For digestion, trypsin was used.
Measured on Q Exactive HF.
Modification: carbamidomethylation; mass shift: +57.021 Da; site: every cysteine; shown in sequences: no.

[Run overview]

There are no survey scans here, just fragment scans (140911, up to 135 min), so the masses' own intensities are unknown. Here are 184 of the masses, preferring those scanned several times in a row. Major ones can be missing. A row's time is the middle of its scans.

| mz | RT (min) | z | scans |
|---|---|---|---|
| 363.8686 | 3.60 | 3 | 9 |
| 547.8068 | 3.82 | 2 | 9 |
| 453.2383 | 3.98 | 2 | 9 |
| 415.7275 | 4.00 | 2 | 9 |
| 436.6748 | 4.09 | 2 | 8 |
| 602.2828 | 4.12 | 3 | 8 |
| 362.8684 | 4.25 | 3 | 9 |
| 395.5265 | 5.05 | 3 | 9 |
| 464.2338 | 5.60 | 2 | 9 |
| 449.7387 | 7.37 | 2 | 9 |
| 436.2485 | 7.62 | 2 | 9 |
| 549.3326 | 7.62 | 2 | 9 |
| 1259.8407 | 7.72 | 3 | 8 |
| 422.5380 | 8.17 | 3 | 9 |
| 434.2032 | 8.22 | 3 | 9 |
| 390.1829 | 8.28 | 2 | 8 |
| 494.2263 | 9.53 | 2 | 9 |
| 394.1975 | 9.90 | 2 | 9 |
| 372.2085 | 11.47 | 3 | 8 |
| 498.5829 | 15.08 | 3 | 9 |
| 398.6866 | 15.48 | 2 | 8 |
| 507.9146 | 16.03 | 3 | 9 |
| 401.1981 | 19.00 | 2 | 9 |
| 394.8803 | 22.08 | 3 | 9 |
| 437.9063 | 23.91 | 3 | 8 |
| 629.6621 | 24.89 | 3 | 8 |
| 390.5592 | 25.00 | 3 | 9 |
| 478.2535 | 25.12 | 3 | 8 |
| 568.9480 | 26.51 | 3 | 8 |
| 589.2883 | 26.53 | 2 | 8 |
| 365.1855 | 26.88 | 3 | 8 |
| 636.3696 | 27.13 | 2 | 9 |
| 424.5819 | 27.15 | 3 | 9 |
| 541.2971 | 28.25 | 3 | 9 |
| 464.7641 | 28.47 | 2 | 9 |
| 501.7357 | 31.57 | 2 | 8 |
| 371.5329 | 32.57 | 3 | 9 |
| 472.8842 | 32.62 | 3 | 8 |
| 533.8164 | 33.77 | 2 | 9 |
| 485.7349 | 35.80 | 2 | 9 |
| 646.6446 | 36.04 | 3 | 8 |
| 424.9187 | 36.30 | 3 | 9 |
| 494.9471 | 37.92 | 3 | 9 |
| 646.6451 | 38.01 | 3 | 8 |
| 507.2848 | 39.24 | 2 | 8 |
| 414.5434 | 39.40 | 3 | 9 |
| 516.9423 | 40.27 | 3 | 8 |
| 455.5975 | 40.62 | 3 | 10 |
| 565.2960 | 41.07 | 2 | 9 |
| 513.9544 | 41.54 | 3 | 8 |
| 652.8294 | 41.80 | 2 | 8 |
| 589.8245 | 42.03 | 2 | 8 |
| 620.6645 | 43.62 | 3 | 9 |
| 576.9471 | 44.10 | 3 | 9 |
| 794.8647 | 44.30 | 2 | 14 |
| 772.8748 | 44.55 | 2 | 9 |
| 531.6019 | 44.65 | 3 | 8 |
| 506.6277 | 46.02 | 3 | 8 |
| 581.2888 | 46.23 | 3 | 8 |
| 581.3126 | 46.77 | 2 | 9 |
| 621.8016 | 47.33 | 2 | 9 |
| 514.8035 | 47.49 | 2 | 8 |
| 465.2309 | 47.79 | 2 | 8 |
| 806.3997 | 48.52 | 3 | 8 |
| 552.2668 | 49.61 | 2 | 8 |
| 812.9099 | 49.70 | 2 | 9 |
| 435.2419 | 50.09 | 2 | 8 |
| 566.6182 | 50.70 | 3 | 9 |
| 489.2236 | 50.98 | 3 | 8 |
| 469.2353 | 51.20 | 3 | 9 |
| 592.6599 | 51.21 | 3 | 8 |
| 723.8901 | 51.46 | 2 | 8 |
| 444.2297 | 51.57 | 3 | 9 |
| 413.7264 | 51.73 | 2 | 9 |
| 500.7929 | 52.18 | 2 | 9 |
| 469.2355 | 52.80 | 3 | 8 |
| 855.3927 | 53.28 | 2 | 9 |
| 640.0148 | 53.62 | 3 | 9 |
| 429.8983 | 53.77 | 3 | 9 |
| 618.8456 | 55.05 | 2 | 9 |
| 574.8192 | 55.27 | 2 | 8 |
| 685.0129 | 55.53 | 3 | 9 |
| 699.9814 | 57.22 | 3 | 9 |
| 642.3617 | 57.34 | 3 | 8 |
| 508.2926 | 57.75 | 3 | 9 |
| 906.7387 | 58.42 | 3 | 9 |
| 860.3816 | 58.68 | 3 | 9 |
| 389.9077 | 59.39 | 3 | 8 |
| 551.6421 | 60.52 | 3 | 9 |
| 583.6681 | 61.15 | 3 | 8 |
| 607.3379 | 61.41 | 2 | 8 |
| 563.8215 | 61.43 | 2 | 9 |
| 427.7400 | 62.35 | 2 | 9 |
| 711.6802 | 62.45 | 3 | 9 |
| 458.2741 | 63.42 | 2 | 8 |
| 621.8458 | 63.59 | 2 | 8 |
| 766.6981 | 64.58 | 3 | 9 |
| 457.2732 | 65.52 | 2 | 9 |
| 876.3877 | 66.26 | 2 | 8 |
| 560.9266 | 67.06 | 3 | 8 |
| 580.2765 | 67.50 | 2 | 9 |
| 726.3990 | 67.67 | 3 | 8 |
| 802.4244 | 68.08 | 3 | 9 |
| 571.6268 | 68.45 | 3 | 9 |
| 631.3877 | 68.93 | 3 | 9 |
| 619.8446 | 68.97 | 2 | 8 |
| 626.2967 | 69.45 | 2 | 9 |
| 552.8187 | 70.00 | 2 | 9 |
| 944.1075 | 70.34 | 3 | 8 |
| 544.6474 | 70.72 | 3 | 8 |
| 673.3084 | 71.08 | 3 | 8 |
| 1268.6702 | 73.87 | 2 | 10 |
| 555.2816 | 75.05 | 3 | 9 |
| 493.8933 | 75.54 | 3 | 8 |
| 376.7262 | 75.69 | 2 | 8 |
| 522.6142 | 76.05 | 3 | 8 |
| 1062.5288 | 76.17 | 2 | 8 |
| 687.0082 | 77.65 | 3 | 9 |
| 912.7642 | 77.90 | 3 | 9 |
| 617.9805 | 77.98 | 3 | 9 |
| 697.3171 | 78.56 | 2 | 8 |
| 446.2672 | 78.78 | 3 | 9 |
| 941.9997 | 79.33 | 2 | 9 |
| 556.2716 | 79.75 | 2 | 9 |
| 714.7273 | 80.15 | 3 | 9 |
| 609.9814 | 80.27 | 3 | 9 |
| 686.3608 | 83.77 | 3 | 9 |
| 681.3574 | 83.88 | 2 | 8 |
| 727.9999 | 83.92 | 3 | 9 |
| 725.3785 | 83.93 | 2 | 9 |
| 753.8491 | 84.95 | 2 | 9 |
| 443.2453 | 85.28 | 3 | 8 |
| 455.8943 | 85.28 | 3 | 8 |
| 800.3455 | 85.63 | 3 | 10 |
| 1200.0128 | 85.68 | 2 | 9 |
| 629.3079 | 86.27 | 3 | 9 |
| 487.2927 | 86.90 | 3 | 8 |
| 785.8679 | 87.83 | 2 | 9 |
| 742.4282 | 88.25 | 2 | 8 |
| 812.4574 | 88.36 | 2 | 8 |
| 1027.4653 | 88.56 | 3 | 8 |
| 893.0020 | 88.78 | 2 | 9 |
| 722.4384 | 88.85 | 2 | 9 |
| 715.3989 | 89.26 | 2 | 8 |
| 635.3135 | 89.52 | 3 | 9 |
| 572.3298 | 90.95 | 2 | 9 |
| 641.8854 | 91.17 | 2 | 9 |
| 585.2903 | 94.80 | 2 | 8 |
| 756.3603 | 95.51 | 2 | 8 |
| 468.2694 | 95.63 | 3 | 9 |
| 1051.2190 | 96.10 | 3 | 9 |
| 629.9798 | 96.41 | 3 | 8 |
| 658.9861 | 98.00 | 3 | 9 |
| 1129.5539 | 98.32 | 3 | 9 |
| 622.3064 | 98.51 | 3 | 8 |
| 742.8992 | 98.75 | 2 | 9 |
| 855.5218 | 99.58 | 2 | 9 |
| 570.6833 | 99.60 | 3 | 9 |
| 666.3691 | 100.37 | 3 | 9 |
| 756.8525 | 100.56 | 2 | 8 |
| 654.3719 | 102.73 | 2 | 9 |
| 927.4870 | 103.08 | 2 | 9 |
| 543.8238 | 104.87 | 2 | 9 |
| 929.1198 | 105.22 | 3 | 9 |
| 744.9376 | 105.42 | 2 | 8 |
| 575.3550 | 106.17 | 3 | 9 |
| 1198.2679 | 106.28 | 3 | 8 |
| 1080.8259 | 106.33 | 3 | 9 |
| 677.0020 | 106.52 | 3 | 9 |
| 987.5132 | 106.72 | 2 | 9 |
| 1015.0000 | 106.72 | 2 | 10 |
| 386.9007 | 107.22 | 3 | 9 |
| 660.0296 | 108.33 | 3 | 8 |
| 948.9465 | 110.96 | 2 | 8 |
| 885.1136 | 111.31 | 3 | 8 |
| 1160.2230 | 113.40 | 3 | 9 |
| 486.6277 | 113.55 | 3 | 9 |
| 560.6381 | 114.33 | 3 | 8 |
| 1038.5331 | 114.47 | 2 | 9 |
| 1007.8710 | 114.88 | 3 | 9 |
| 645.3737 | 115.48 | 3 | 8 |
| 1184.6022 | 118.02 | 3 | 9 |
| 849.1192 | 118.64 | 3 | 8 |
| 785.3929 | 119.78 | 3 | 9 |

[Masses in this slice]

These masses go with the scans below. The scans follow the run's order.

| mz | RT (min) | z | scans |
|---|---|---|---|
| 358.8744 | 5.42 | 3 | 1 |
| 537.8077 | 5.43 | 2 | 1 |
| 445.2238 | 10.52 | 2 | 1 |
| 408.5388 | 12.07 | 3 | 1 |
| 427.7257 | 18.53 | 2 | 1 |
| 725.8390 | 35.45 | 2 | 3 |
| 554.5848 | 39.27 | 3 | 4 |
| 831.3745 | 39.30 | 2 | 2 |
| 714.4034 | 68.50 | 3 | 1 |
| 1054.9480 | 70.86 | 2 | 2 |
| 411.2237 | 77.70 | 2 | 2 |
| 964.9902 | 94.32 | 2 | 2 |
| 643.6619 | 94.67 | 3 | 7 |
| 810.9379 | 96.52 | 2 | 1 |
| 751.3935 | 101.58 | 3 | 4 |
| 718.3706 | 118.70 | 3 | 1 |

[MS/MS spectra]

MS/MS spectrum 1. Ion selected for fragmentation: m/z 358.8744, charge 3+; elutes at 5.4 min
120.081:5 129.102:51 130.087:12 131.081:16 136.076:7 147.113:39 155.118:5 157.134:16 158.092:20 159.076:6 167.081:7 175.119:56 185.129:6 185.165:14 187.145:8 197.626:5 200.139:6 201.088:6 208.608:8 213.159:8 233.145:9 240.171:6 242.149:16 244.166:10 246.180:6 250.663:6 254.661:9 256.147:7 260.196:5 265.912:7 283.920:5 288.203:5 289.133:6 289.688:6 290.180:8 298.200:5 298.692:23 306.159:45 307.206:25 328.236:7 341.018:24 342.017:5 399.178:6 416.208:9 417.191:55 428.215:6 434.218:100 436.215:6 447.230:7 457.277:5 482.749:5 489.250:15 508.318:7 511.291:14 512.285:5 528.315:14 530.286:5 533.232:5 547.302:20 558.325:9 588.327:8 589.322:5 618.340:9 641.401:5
Fragment matches:
129.102	b2 2+
157.134	int AL-CO
158.092	y1-NH3
175.119	y1
185.129	int AL
200.139	int KA
201.088	int AE
240.171	b2-NH3
242.149	int LQ
256.147	b5-NH3 2+
289.133	y2-NH3
306.159	y2
328.236	b3
416.208	y3-H2O
417.191	y3-NH3
434.218	y3
457.277	b4
511.291	b5-NH3
528.315	b5
547.302	y4
618.340	y5
641.401	b6
Proposed peptide: KKAEALQMR
Estimated probability: 0.99
Next best: n/a

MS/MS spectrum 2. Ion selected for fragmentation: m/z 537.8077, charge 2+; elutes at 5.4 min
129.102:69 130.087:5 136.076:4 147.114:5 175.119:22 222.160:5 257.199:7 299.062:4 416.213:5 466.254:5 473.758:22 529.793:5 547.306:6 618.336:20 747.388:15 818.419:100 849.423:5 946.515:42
The same neutral mass as scan 1, in a different charge state and at about the same time. The peaks in common include scan 1's y1, y4 and y5.
Fragment matches:
175.119	y1
257.199	b2
473.758	y8 2+
547.306	y4
618.336	y5
747.388	y6
818.419	y7
946.515	y8
Proposed peptide: KKAEALQMR
Estimated probability: 0.99
Next best: n/a

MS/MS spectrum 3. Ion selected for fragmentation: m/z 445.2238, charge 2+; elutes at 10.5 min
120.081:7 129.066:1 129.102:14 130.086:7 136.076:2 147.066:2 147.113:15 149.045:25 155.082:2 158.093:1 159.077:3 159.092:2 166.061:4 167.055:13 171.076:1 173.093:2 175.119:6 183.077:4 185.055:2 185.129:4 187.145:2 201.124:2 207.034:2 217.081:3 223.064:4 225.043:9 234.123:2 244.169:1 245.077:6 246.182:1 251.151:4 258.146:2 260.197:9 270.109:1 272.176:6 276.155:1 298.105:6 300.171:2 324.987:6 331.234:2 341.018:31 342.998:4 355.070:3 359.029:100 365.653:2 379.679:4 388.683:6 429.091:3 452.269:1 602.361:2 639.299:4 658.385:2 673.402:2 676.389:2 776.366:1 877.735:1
Fragment matches: -
Proposed peptide: no confident match

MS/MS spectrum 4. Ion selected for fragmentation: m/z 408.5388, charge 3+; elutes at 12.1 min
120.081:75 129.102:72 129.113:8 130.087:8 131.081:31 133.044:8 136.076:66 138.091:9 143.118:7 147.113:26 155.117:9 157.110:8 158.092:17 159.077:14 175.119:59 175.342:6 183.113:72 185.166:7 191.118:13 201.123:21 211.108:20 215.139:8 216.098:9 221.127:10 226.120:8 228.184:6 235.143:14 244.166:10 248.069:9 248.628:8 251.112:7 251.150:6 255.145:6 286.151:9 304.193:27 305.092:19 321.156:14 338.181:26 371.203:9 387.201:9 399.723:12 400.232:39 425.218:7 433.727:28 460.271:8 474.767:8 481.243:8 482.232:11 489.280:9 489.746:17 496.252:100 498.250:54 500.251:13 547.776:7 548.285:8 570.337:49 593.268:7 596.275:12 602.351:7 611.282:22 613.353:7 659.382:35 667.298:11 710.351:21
Fragment matches:
129.113	imm(R)
136.076	imm(Y)
157.110	y1-H2O
158.092	y1-NH3
175.119	y1
201.123	a2
211.108	b2-H2O
248.628	y4 2+
321.156	y2-NH3
338.181	y2
371.203	int RVD
425.218	y7-NH3 2+
433.727	y7 2+
496.252	y4
498.250	y8 2+
547.776	y9 2+
593.268	y5-H2O
611.282	y5
710.351	y6
Proposed peptide: EVERVDSAYR
Estimated probability: 0.99
Next best: n/a

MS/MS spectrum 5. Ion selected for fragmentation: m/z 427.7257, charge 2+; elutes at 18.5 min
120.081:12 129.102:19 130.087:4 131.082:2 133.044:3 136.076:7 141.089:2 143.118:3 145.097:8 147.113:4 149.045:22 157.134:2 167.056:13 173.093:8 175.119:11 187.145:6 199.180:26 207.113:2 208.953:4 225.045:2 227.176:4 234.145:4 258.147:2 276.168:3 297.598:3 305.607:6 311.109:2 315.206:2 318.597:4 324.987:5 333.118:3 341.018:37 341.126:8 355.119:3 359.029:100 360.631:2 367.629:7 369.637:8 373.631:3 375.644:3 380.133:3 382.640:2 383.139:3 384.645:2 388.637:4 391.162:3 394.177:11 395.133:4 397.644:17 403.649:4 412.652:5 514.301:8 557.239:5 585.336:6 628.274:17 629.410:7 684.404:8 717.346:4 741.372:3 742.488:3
Fragment matches:
129.102	y1-H2O
130.087	y1-NH3
133.044	imm(C(cam))
136.076	imm(Y)
147.113	y1
199.180	a2
227.176	b2
234.145	y2
394.177	y3
557.239	y4
628.274	y5
Proposed peptide: LIAYCSK
Estimated probability: 0.99
Next best: n/a

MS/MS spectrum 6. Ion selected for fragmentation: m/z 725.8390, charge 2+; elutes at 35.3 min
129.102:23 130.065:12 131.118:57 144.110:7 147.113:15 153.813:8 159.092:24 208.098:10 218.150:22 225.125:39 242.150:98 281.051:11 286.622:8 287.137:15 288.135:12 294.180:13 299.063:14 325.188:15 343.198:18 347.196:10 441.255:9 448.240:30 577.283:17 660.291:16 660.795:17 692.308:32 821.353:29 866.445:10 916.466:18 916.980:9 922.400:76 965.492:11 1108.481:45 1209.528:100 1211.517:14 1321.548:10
Fragment matches:
129.102	y1-H2O
147.113	y1
159.092	imm(W)
218.150	y2
225.125	b2-NH3
242.150	b2
288.135	int TW
325.188	b3-H2O
343.198	b3
347.196	y3
448.240	y4
577.283	y5
660.291	y11-H2O 2+
660.795	y11-H2O 2+ M+1
692.308	y6
821.353	y7
922.400	y8
1108.481	y9
1209.528	y10
Proposed peptide: IQTWTEDETEAK
Estimated probability: 0.99
Next best: n/a

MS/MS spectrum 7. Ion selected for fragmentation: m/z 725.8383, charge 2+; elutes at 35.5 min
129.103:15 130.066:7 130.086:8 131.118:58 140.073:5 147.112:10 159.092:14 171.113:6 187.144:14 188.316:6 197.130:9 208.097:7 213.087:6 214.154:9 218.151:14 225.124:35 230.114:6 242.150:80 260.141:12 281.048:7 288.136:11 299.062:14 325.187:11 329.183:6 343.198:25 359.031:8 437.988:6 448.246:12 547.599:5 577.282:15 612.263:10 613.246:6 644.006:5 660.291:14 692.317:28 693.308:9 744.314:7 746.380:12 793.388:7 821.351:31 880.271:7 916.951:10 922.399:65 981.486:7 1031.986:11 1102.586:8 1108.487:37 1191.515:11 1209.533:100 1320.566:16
Same precursor as scan 6 and at about the same time. The peaks in common include scan 6's y2, y4, y5, y6, y7, y8, y9 and y10.
Fragment matches:
129.103	y1-H2O
130.086	y1-NH3
147.112	y1
159.092	imm(W)
214.154	a2
218.151	y2
225.124	b2-NH3
230.114	int QT
242.150	b2
260.141	int TW-CO
288.136	int TW
325.187	b3-H2O
329.183	y3-H2O
343.198	b3
448.246	y4
577.282	y5
660.291	y11-H2O 2+
692.317	y6
821.351	y7
922.399	y8
1108.487	y9
1191.515	y10-H2O
1209.533	y10
1320.566	y11-NH3
Proposed peptide: IQTWTEDETEAK
Estimated probability: 0.99
Next best: n/a

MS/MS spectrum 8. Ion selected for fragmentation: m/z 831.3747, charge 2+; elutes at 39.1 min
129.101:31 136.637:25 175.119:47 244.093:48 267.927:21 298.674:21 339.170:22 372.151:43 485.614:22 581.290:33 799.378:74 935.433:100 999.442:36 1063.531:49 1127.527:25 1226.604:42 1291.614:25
Fragment matches:
175.119	y1
244.093	b2
372.151	b3
581.290	y4
799.378	precursor-CH4SO 2+
999.442	y8
1063.531	y9-CH4SO
1127.527	y9
1226.604	y10-CH4SO
Proposed peptide: DQQYKGM(+15.99)VDCFVR
Estimated probability: 0.99
Next best: n/a

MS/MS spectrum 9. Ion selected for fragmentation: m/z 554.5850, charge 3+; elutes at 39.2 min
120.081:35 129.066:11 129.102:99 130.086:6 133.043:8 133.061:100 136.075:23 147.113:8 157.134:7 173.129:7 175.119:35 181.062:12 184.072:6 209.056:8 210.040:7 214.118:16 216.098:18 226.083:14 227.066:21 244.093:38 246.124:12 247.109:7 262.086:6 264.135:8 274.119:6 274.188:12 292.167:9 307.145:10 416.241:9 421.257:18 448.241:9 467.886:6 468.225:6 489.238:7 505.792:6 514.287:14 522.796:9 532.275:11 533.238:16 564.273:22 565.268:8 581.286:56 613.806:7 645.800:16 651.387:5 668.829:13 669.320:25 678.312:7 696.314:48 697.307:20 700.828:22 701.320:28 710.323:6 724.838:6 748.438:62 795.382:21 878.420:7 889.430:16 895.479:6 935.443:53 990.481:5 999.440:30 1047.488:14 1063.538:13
Same neutral mass as scan 8, at another charge and at about the same time. The peaks in common include that scan's b2, y1, y4 and y8.
Fragment matches:
120.081	imm(F)
133.043	imm(C(cam))
136.075	imm(Y)
175.119	y1
216.098	a2
226.083	b2-H2O
227.066	b2-NH3
244.093	b2
274.188	y2
421.257	y3
532.275	y9-CH4SO 2+
564.273	y9 2+
581.286	y4
613.806	y10-CH4SO 2+
645.800	y10 2+
696.314	y5
700.828	y11-H2O 2+
701.320	y11-NH3 2+
795.382	y6
878.420	y7-CH4SO
935.443	y8-CH4SO
999.440	y8
1063.538	y9-CH4SO
Proposed peptide: DQQYKGM(+15.99)VDCFVR
Estimated probability: 0.99
Next best: n/a

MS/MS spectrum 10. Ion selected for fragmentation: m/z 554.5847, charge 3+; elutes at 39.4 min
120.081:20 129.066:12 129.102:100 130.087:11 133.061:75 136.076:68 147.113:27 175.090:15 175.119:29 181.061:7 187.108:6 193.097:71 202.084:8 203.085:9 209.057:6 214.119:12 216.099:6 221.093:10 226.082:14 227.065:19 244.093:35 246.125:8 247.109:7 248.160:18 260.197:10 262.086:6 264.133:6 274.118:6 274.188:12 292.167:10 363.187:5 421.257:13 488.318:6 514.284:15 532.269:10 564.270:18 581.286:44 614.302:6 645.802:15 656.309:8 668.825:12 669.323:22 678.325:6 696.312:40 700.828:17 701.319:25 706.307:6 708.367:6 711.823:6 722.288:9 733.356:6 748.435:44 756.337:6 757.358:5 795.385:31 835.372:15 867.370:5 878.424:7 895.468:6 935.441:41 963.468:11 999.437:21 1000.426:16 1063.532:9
Same precursor as scan 9 and at about the same time. The peaks in common include scan 9's y2, y3, y4, y5, y6, y8, y9 2+ and y10 2+.
Fragment matches:
120.081	imm(F)
136.076	imm(Y)
175.119	y1
216.099	a2
226.082	b2-H2O
227.065	b2-NH3
244.093	b2
274.188	y2
421.257	y3
532.269	y9-CH4SO 2+
564.270	y9 2+
581.286	y4
645.802	y10 2+
696.312	y5
700.828	y11-H2O 2+
701.319	y11-NH3 2+
795.385	y6
867.370	b7
878.424	y7-CH4SO
935.441	y8-CH4SO
999.437	y8
1063.532	y9-CH4SO
Proposed peptide: DQQYKGM(+15.99)VDCFVR
Estimated probability: 0.99
Next best: n/a

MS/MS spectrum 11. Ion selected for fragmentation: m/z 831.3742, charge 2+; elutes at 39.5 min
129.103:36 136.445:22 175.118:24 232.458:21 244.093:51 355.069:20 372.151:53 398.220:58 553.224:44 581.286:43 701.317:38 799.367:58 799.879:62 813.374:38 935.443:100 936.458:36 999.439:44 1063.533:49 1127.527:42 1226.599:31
Same neutral mass as scan 9, at another charge and at about the same time. Recurring here: that scan's b2, y1, y4 and y8.
Fragment matches:
175.118	y1
244.093	b2
372.151	b3
581.286	y4
701.317	y11-NH3 2+
935.443	y8-CH4SO
999.439	y8
1063.533	y9-CH4SO
1127.527	y9
1226.599	y10-CH4SO
Proposed peptide: DQQYKGM(+15.99)VDCFVR
Estimated probability: 0.99
Next best: n/a

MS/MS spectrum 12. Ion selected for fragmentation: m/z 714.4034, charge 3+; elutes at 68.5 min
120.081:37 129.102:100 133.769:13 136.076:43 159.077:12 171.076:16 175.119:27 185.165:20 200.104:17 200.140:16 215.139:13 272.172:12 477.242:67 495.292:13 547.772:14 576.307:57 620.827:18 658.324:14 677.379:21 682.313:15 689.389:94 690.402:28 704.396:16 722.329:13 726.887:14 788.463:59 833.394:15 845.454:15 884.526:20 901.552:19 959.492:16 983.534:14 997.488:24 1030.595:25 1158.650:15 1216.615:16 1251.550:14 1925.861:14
Fragment matches: -
Proposed peptide: no confident match

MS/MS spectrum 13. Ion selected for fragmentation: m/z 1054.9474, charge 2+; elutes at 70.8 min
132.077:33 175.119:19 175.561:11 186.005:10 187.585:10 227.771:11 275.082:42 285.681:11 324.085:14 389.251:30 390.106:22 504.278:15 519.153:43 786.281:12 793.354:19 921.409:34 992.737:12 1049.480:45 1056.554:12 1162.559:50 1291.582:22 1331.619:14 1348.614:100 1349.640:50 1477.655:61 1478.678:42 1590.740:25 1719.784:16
Fragment matches:
175.119	y1
275.082	b2
389.251	y3
390.106	b3
504.278	y4
519.153	b4
793.354	y6
921.409	y7
1049.480	y8
1162.559	y9
1291.582	y10
1348.614	y11
1477.655	y12
1590.740	y13
1719.784	y14
Proposed peptide: NCDELEGELQQCEDTIR
Estimated probability: 0.99
Next best: n/a

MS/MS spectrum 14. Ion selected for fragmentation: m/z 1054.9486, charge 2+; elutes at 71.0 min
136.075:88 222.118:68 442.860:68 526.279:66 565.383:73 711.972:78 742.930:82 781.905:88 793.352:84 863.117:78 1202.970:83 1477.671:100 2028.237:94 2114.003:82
Fragment matches:
793.352	y6
1477.671	y12
Proposed peptide: NCDELEGELQQCEDTIR
Estimated probability: 0.60
Next best: none of these 0.40

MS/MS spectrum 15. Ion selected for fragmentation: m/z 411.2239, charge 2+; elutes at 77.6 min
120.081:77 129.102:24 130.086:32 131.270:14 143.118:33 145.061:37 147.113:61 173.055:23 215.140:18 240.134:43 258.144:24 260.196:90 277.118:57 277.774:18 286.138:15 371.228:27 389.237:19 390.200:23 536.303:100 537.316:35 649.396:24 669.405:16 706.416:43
Fragment matches:
120.081	imm(F)
129.102	y1-H2O
130.086	y1-NH3
147.113	y1
258.144	a3
260.196	y2
277.118	int FE
286.138	b3
371.228	y3-H2O
389.237	y3
390.200	int FEL
536.303	y4
706.416	y6
Proposed peptide: DLGFELK
Estimated probability: 0.75
Next best: DGLFELK 0.10; none of these 0.15
The order of two neighbouring residues is in doubt.

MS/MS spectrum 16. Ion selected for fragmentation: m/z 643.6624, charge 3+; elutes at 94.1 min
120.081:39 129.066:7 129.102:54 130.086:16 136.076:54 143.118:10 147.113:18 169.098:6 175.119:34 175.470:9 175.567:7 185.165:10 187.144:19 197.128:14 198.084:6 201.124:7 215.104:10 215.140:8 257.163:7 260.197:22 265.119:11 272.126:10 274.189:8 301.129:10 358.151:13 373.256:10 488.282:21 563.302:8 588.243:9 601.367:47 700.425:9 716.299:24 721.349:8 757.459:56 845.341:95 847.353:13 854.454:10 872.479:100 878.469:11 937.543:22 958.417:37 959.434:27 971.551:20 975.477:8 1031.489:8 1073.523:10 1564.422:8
Fragment matches:
129.066	int GA
136.076	imm(Y)
175.119	y1
215.104	int VD
257.163	y2-NH3
265.119	int YT
272.126	int VDG
274.189	y2
301.129	int HY
358.151	b3
373.256	y3
488.282	y4
588.243	b5
601.367	y5
700.425	y6
716.299	b7
721.349	b14 2+
757.459	y7
845.341	b8
872.479	y8
958.417	b9
971.551	y9
Proposed peptide: GHYTEGAELVDGVLDVVR
Estimated probability: 0.99
Next best: n/a

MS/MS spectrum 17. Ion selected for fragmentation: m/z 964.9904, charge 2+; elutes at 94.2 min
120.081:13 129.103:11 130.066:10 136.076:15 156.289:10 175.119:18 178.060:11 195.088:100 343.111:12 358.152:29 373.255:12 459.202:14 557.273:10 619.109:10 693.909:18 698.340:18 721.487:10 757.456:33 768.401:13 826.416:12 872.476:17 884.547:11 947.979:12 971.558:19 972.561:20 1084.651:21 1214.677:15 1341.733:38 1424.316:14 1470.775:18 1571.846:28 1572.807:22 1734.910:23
Same neutral mass as scan 16, at another charge and at about the same time. Recurring here: that scan's b3, y1, y3, y7, y8 and y9.
Fragment matches:
136.076	imm(Y)
175.119	y1
195.088	b2
358.152	b3
373.255	y3
459.202	b4
757.456	y7
872.476	y8
971.558	y9
972.561	y9 M+1
1084.651	y10
1341.733	y13
1470.775	y14
1571.846	y15
1734.910	y16
Proposed peptide: GHYTEGAELVDGVLDVVR
Estimated probability: 0.99
Next best: n/a

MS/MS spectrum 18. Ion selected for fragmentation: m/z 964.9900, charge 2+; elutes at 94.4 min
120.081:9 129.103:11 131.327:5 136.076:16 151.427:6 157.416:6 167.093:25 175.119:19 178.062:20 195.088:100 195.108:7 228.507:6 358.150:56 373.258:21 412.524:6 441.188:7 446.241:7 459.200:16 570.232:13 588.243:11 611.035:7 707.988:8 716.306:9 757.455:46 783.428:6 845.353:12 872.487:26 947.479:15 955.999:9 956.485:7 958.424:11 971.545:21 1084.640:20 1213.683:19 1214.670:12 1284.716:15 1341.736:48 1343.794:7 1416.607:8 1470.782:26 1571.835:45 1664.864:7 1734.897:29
The same neutral mass as scan 16, in a different charge state and at about the same time. Shared peaks include that scan's b7, b8, b9, y1, y3, y7, y8 and y9.
Fragment matches:
136.076	imm(Y)
167.093	a2
175.119	y1
195.088	b2
358.150	b3
373.258	y3
441.188	b4-H2O
459.200	b4
570.232	b5-H2O
588.243	b5
716.306	b7
757.455	y7
845.353	b8
872.487	y8
955.999	precursor-H2O 2+
956.485	precursor-NH3 2+
958.424	b9
971.545	y9
1084.640	y10
1213.683	y11
1284.716	y12
1341.736	y13
1470.782	y14
1571.835	y15
1734.897	y16
Proposed peptide: GHYTEGAELVDGVLDVVR
Estimated probability: 0.99
Next best: n/a

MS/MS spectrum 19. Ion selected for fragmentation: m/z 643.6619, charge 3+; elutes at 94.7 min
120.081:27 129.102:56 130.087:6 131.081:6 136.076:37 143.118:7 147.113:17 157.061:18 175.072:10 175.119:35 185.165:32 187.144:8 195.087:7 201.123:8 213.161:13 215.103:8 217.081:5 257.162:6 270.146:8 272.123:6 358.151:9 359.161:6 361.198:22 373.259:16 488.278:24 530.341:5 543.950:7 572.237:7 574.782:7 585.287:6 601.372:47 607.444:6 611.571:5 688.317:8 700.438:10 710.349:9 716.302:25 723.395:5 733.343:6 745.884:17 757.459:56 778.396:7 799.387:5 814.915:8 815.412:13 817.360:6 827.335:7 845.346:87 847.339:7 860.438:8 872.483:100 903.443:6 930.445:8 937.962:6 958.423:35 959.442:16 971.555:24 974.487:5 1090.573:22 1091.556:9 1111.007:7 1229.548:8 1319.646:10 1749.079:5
Same precursor as scan 16. The peaks in common include that scan's y1, y3, y4, y5, y6, y7, y8 and y9.
Fragment matches:
136.076	imm(Y)
175.119	y1
185.165	int LV-CO
195.087	b2
213.161	int LV
215.103	int VD
257.162	y2-NH3
272.123	int VDG
358.151	b3
373.259	y3
488.278	y4
601.372	y5
700.438	y6
716.302	b7
757.459	y7
827.335	b8-H2O
845.346	b8
872.483	y8
958.423	b9
971.555	y9
1229.548	b12
Proposed peptide: GHYTEGAELVDGVLDVVR
Estimated probability: 0.99
Next best: n/a

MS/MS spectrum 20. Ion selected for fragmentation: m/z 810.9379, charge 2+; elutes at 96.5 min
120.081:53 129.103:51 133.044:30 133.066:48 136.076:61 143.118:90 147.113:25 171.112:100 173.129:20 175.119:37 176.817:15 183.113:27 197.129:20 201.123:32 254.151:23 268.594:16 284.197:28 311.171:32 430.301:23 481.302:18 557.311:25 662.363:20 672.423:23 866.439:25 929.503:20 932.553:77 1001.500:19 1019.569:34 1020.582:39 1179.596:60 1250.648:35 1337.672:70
Fragment matches:
129.103	y1-H2O
133.044	imm(C(cam))
136.076	imm(Y)
143.118	a2
147.113	y1
171.112	b2
173.129	int IS-CO
183.113	int IS-H2O
201.123	int IS
284.197	b3
430.301	y4
672.423	y6
932.553	y8
1019.569	y9
1179.596	y10
1250.648	y11
1337.672	y12
Proposed peptide: AVISACSPYLEGLLK
Estimated probability: 0.99
Next best: n/a

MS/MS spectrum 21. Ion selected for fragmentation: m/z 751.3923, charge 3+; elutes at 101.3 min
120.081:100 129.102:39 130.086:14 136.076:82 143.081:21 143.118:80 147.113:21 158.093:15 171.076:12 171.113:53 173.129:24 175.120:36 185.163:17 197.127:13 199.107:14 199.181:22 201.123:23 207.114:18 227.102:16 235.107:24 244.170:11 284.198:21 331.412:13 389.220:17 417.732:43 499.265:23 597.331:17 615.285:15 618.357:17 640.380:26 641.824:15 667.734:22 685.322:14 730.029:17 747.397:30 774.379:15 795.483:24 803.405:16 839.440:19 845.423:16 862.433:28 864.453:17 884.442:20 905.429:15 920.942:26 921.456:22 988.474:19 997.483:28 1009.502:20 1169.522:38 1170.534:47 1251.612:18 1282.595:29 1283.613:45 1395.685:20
Fragment matches:
120.081	imm(F)
129.102	y1-H2O
130.086	y1-NH3
143.118	a2
147.113	y1
171.113	b2
284.198	b3
618.357	y5
747.397	y6
862.433	y7
920.942	y16 2+
1009.502	y8
1169.522	y9
1170.534	y9 M+1
1282.595	y10
1395.685	y11
Proposed peptide: GILQGTSSLLLCFDESEVRK
Estimated probability: 0.99
Next best: n/a

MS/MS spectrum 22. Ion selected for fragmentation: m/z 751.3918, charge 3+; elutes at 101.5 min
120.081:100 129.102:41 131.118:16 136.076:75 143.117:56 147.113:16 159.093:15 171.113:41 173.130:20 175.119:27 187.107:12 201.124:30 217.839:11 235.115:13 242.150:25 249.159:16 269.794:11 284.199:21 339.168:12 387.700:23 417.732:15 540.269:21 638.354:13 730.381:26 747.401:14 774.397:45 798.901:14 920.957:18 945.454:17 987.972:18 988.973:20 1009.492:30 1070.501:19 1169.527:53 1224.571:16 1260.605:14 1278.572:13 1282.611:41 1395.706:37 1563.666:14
Same precursor as scan 21 and at about the same time. Shared peaks include that scan's b3, y1, y6, y8, y9, y10, y11 and y16 2+.
Fragment matches:
120.081	imm(F)
129.102	y1-H2O
143.117	a2
147.113	y1
171.113	b2
173.130	int SL-CO
201.124	int SL
242.150	int LQ
284.199	b3
730.381	y6-NH3
747.401	y6
920.957	y16 2+
1009.492	y8
1169.527	y9
1282.611	y10
1395.706	y11
Proposed peptide: GILQGTSSLLLCFDESEVRK
Estimated probability: 0.90
Next best: n/a

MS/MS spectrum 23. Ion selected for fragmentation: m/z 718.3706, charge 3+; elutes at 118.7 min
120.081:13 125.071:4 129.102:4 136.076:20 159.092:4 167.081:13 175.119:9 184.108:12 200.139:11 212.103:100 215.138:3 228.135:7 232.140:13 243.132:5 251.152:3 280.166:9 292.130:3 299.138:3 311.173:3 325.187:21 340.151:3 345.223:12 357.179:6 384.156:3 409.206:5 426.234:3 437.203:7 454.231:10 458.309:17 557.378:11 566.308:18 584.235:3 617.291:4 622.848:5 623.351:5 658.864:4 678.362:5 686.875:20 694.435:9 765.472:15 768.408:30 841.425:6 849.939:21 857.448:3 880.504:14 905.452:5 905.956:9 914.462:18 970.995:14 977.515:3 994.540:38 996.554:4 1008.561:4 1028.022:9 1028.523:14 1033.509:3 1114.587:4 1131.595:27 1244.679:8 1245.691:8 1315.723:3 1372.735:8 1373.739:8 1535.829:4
Fragment matches:
136.076	imm(Y)
175.119	y1
184.108	a2
212.103	b2
232.140	y2
251.152	int LH
345.223	y3
384.156	int YYG
458.309	y4
557.378	y5
566.308	y10 2+
622.848	y11 2+
623.351	y11 2+ M+1
694.435	y6
765.472	y7
880.504	y8
977.515	y9-NH3
994.540	y9
1028.523	y18 2+
1114.587	y10-NH3
1131.595	y10
1244.679	y11
1245.691	y11 M+1
Proposed peptide: PNARYYGSLHNDAHVILGR
Estimated probability: 0.99
Next best: n/a

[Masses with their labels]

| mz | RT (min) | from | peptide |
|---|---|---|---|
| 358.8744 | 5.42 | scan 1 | KKAEALQMR |
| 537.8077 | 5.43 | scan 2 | KKAEALQMR |
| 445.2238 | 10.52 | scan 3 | unknown |
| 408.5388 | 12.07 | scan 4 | EVERVDSAYR |
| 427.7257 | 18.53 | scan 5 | LIAYCSK |
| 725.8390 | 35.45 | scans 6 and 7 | IQTWTEDETEAK |
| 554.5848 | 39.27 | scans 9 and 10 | DQQYKGM(+15.99)VDCFVR |
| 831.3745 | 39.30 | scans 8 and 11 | DQQYKGM(+15.99)VDCFVR |
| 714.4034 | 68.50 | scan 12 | unknown |
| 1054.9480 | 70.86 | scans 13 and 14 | NCDELEGELQQCEDTIR |
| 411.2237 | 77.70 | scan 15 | DLGFELK (uncertain) |
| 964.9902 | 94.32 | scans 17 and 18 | GHYTEGAELVDGVLDVVR |
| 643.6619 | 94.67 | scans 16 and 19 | GHYTEGAELVDGVLDVVR |
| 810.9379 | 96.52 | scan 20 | AVISACSPYLEGLLK |
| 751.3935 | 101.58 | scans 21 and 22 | GILQGTSSLLLCFDESEVRK |
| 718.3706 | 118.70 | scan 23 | PNARYYGSLHNDAHVILGR |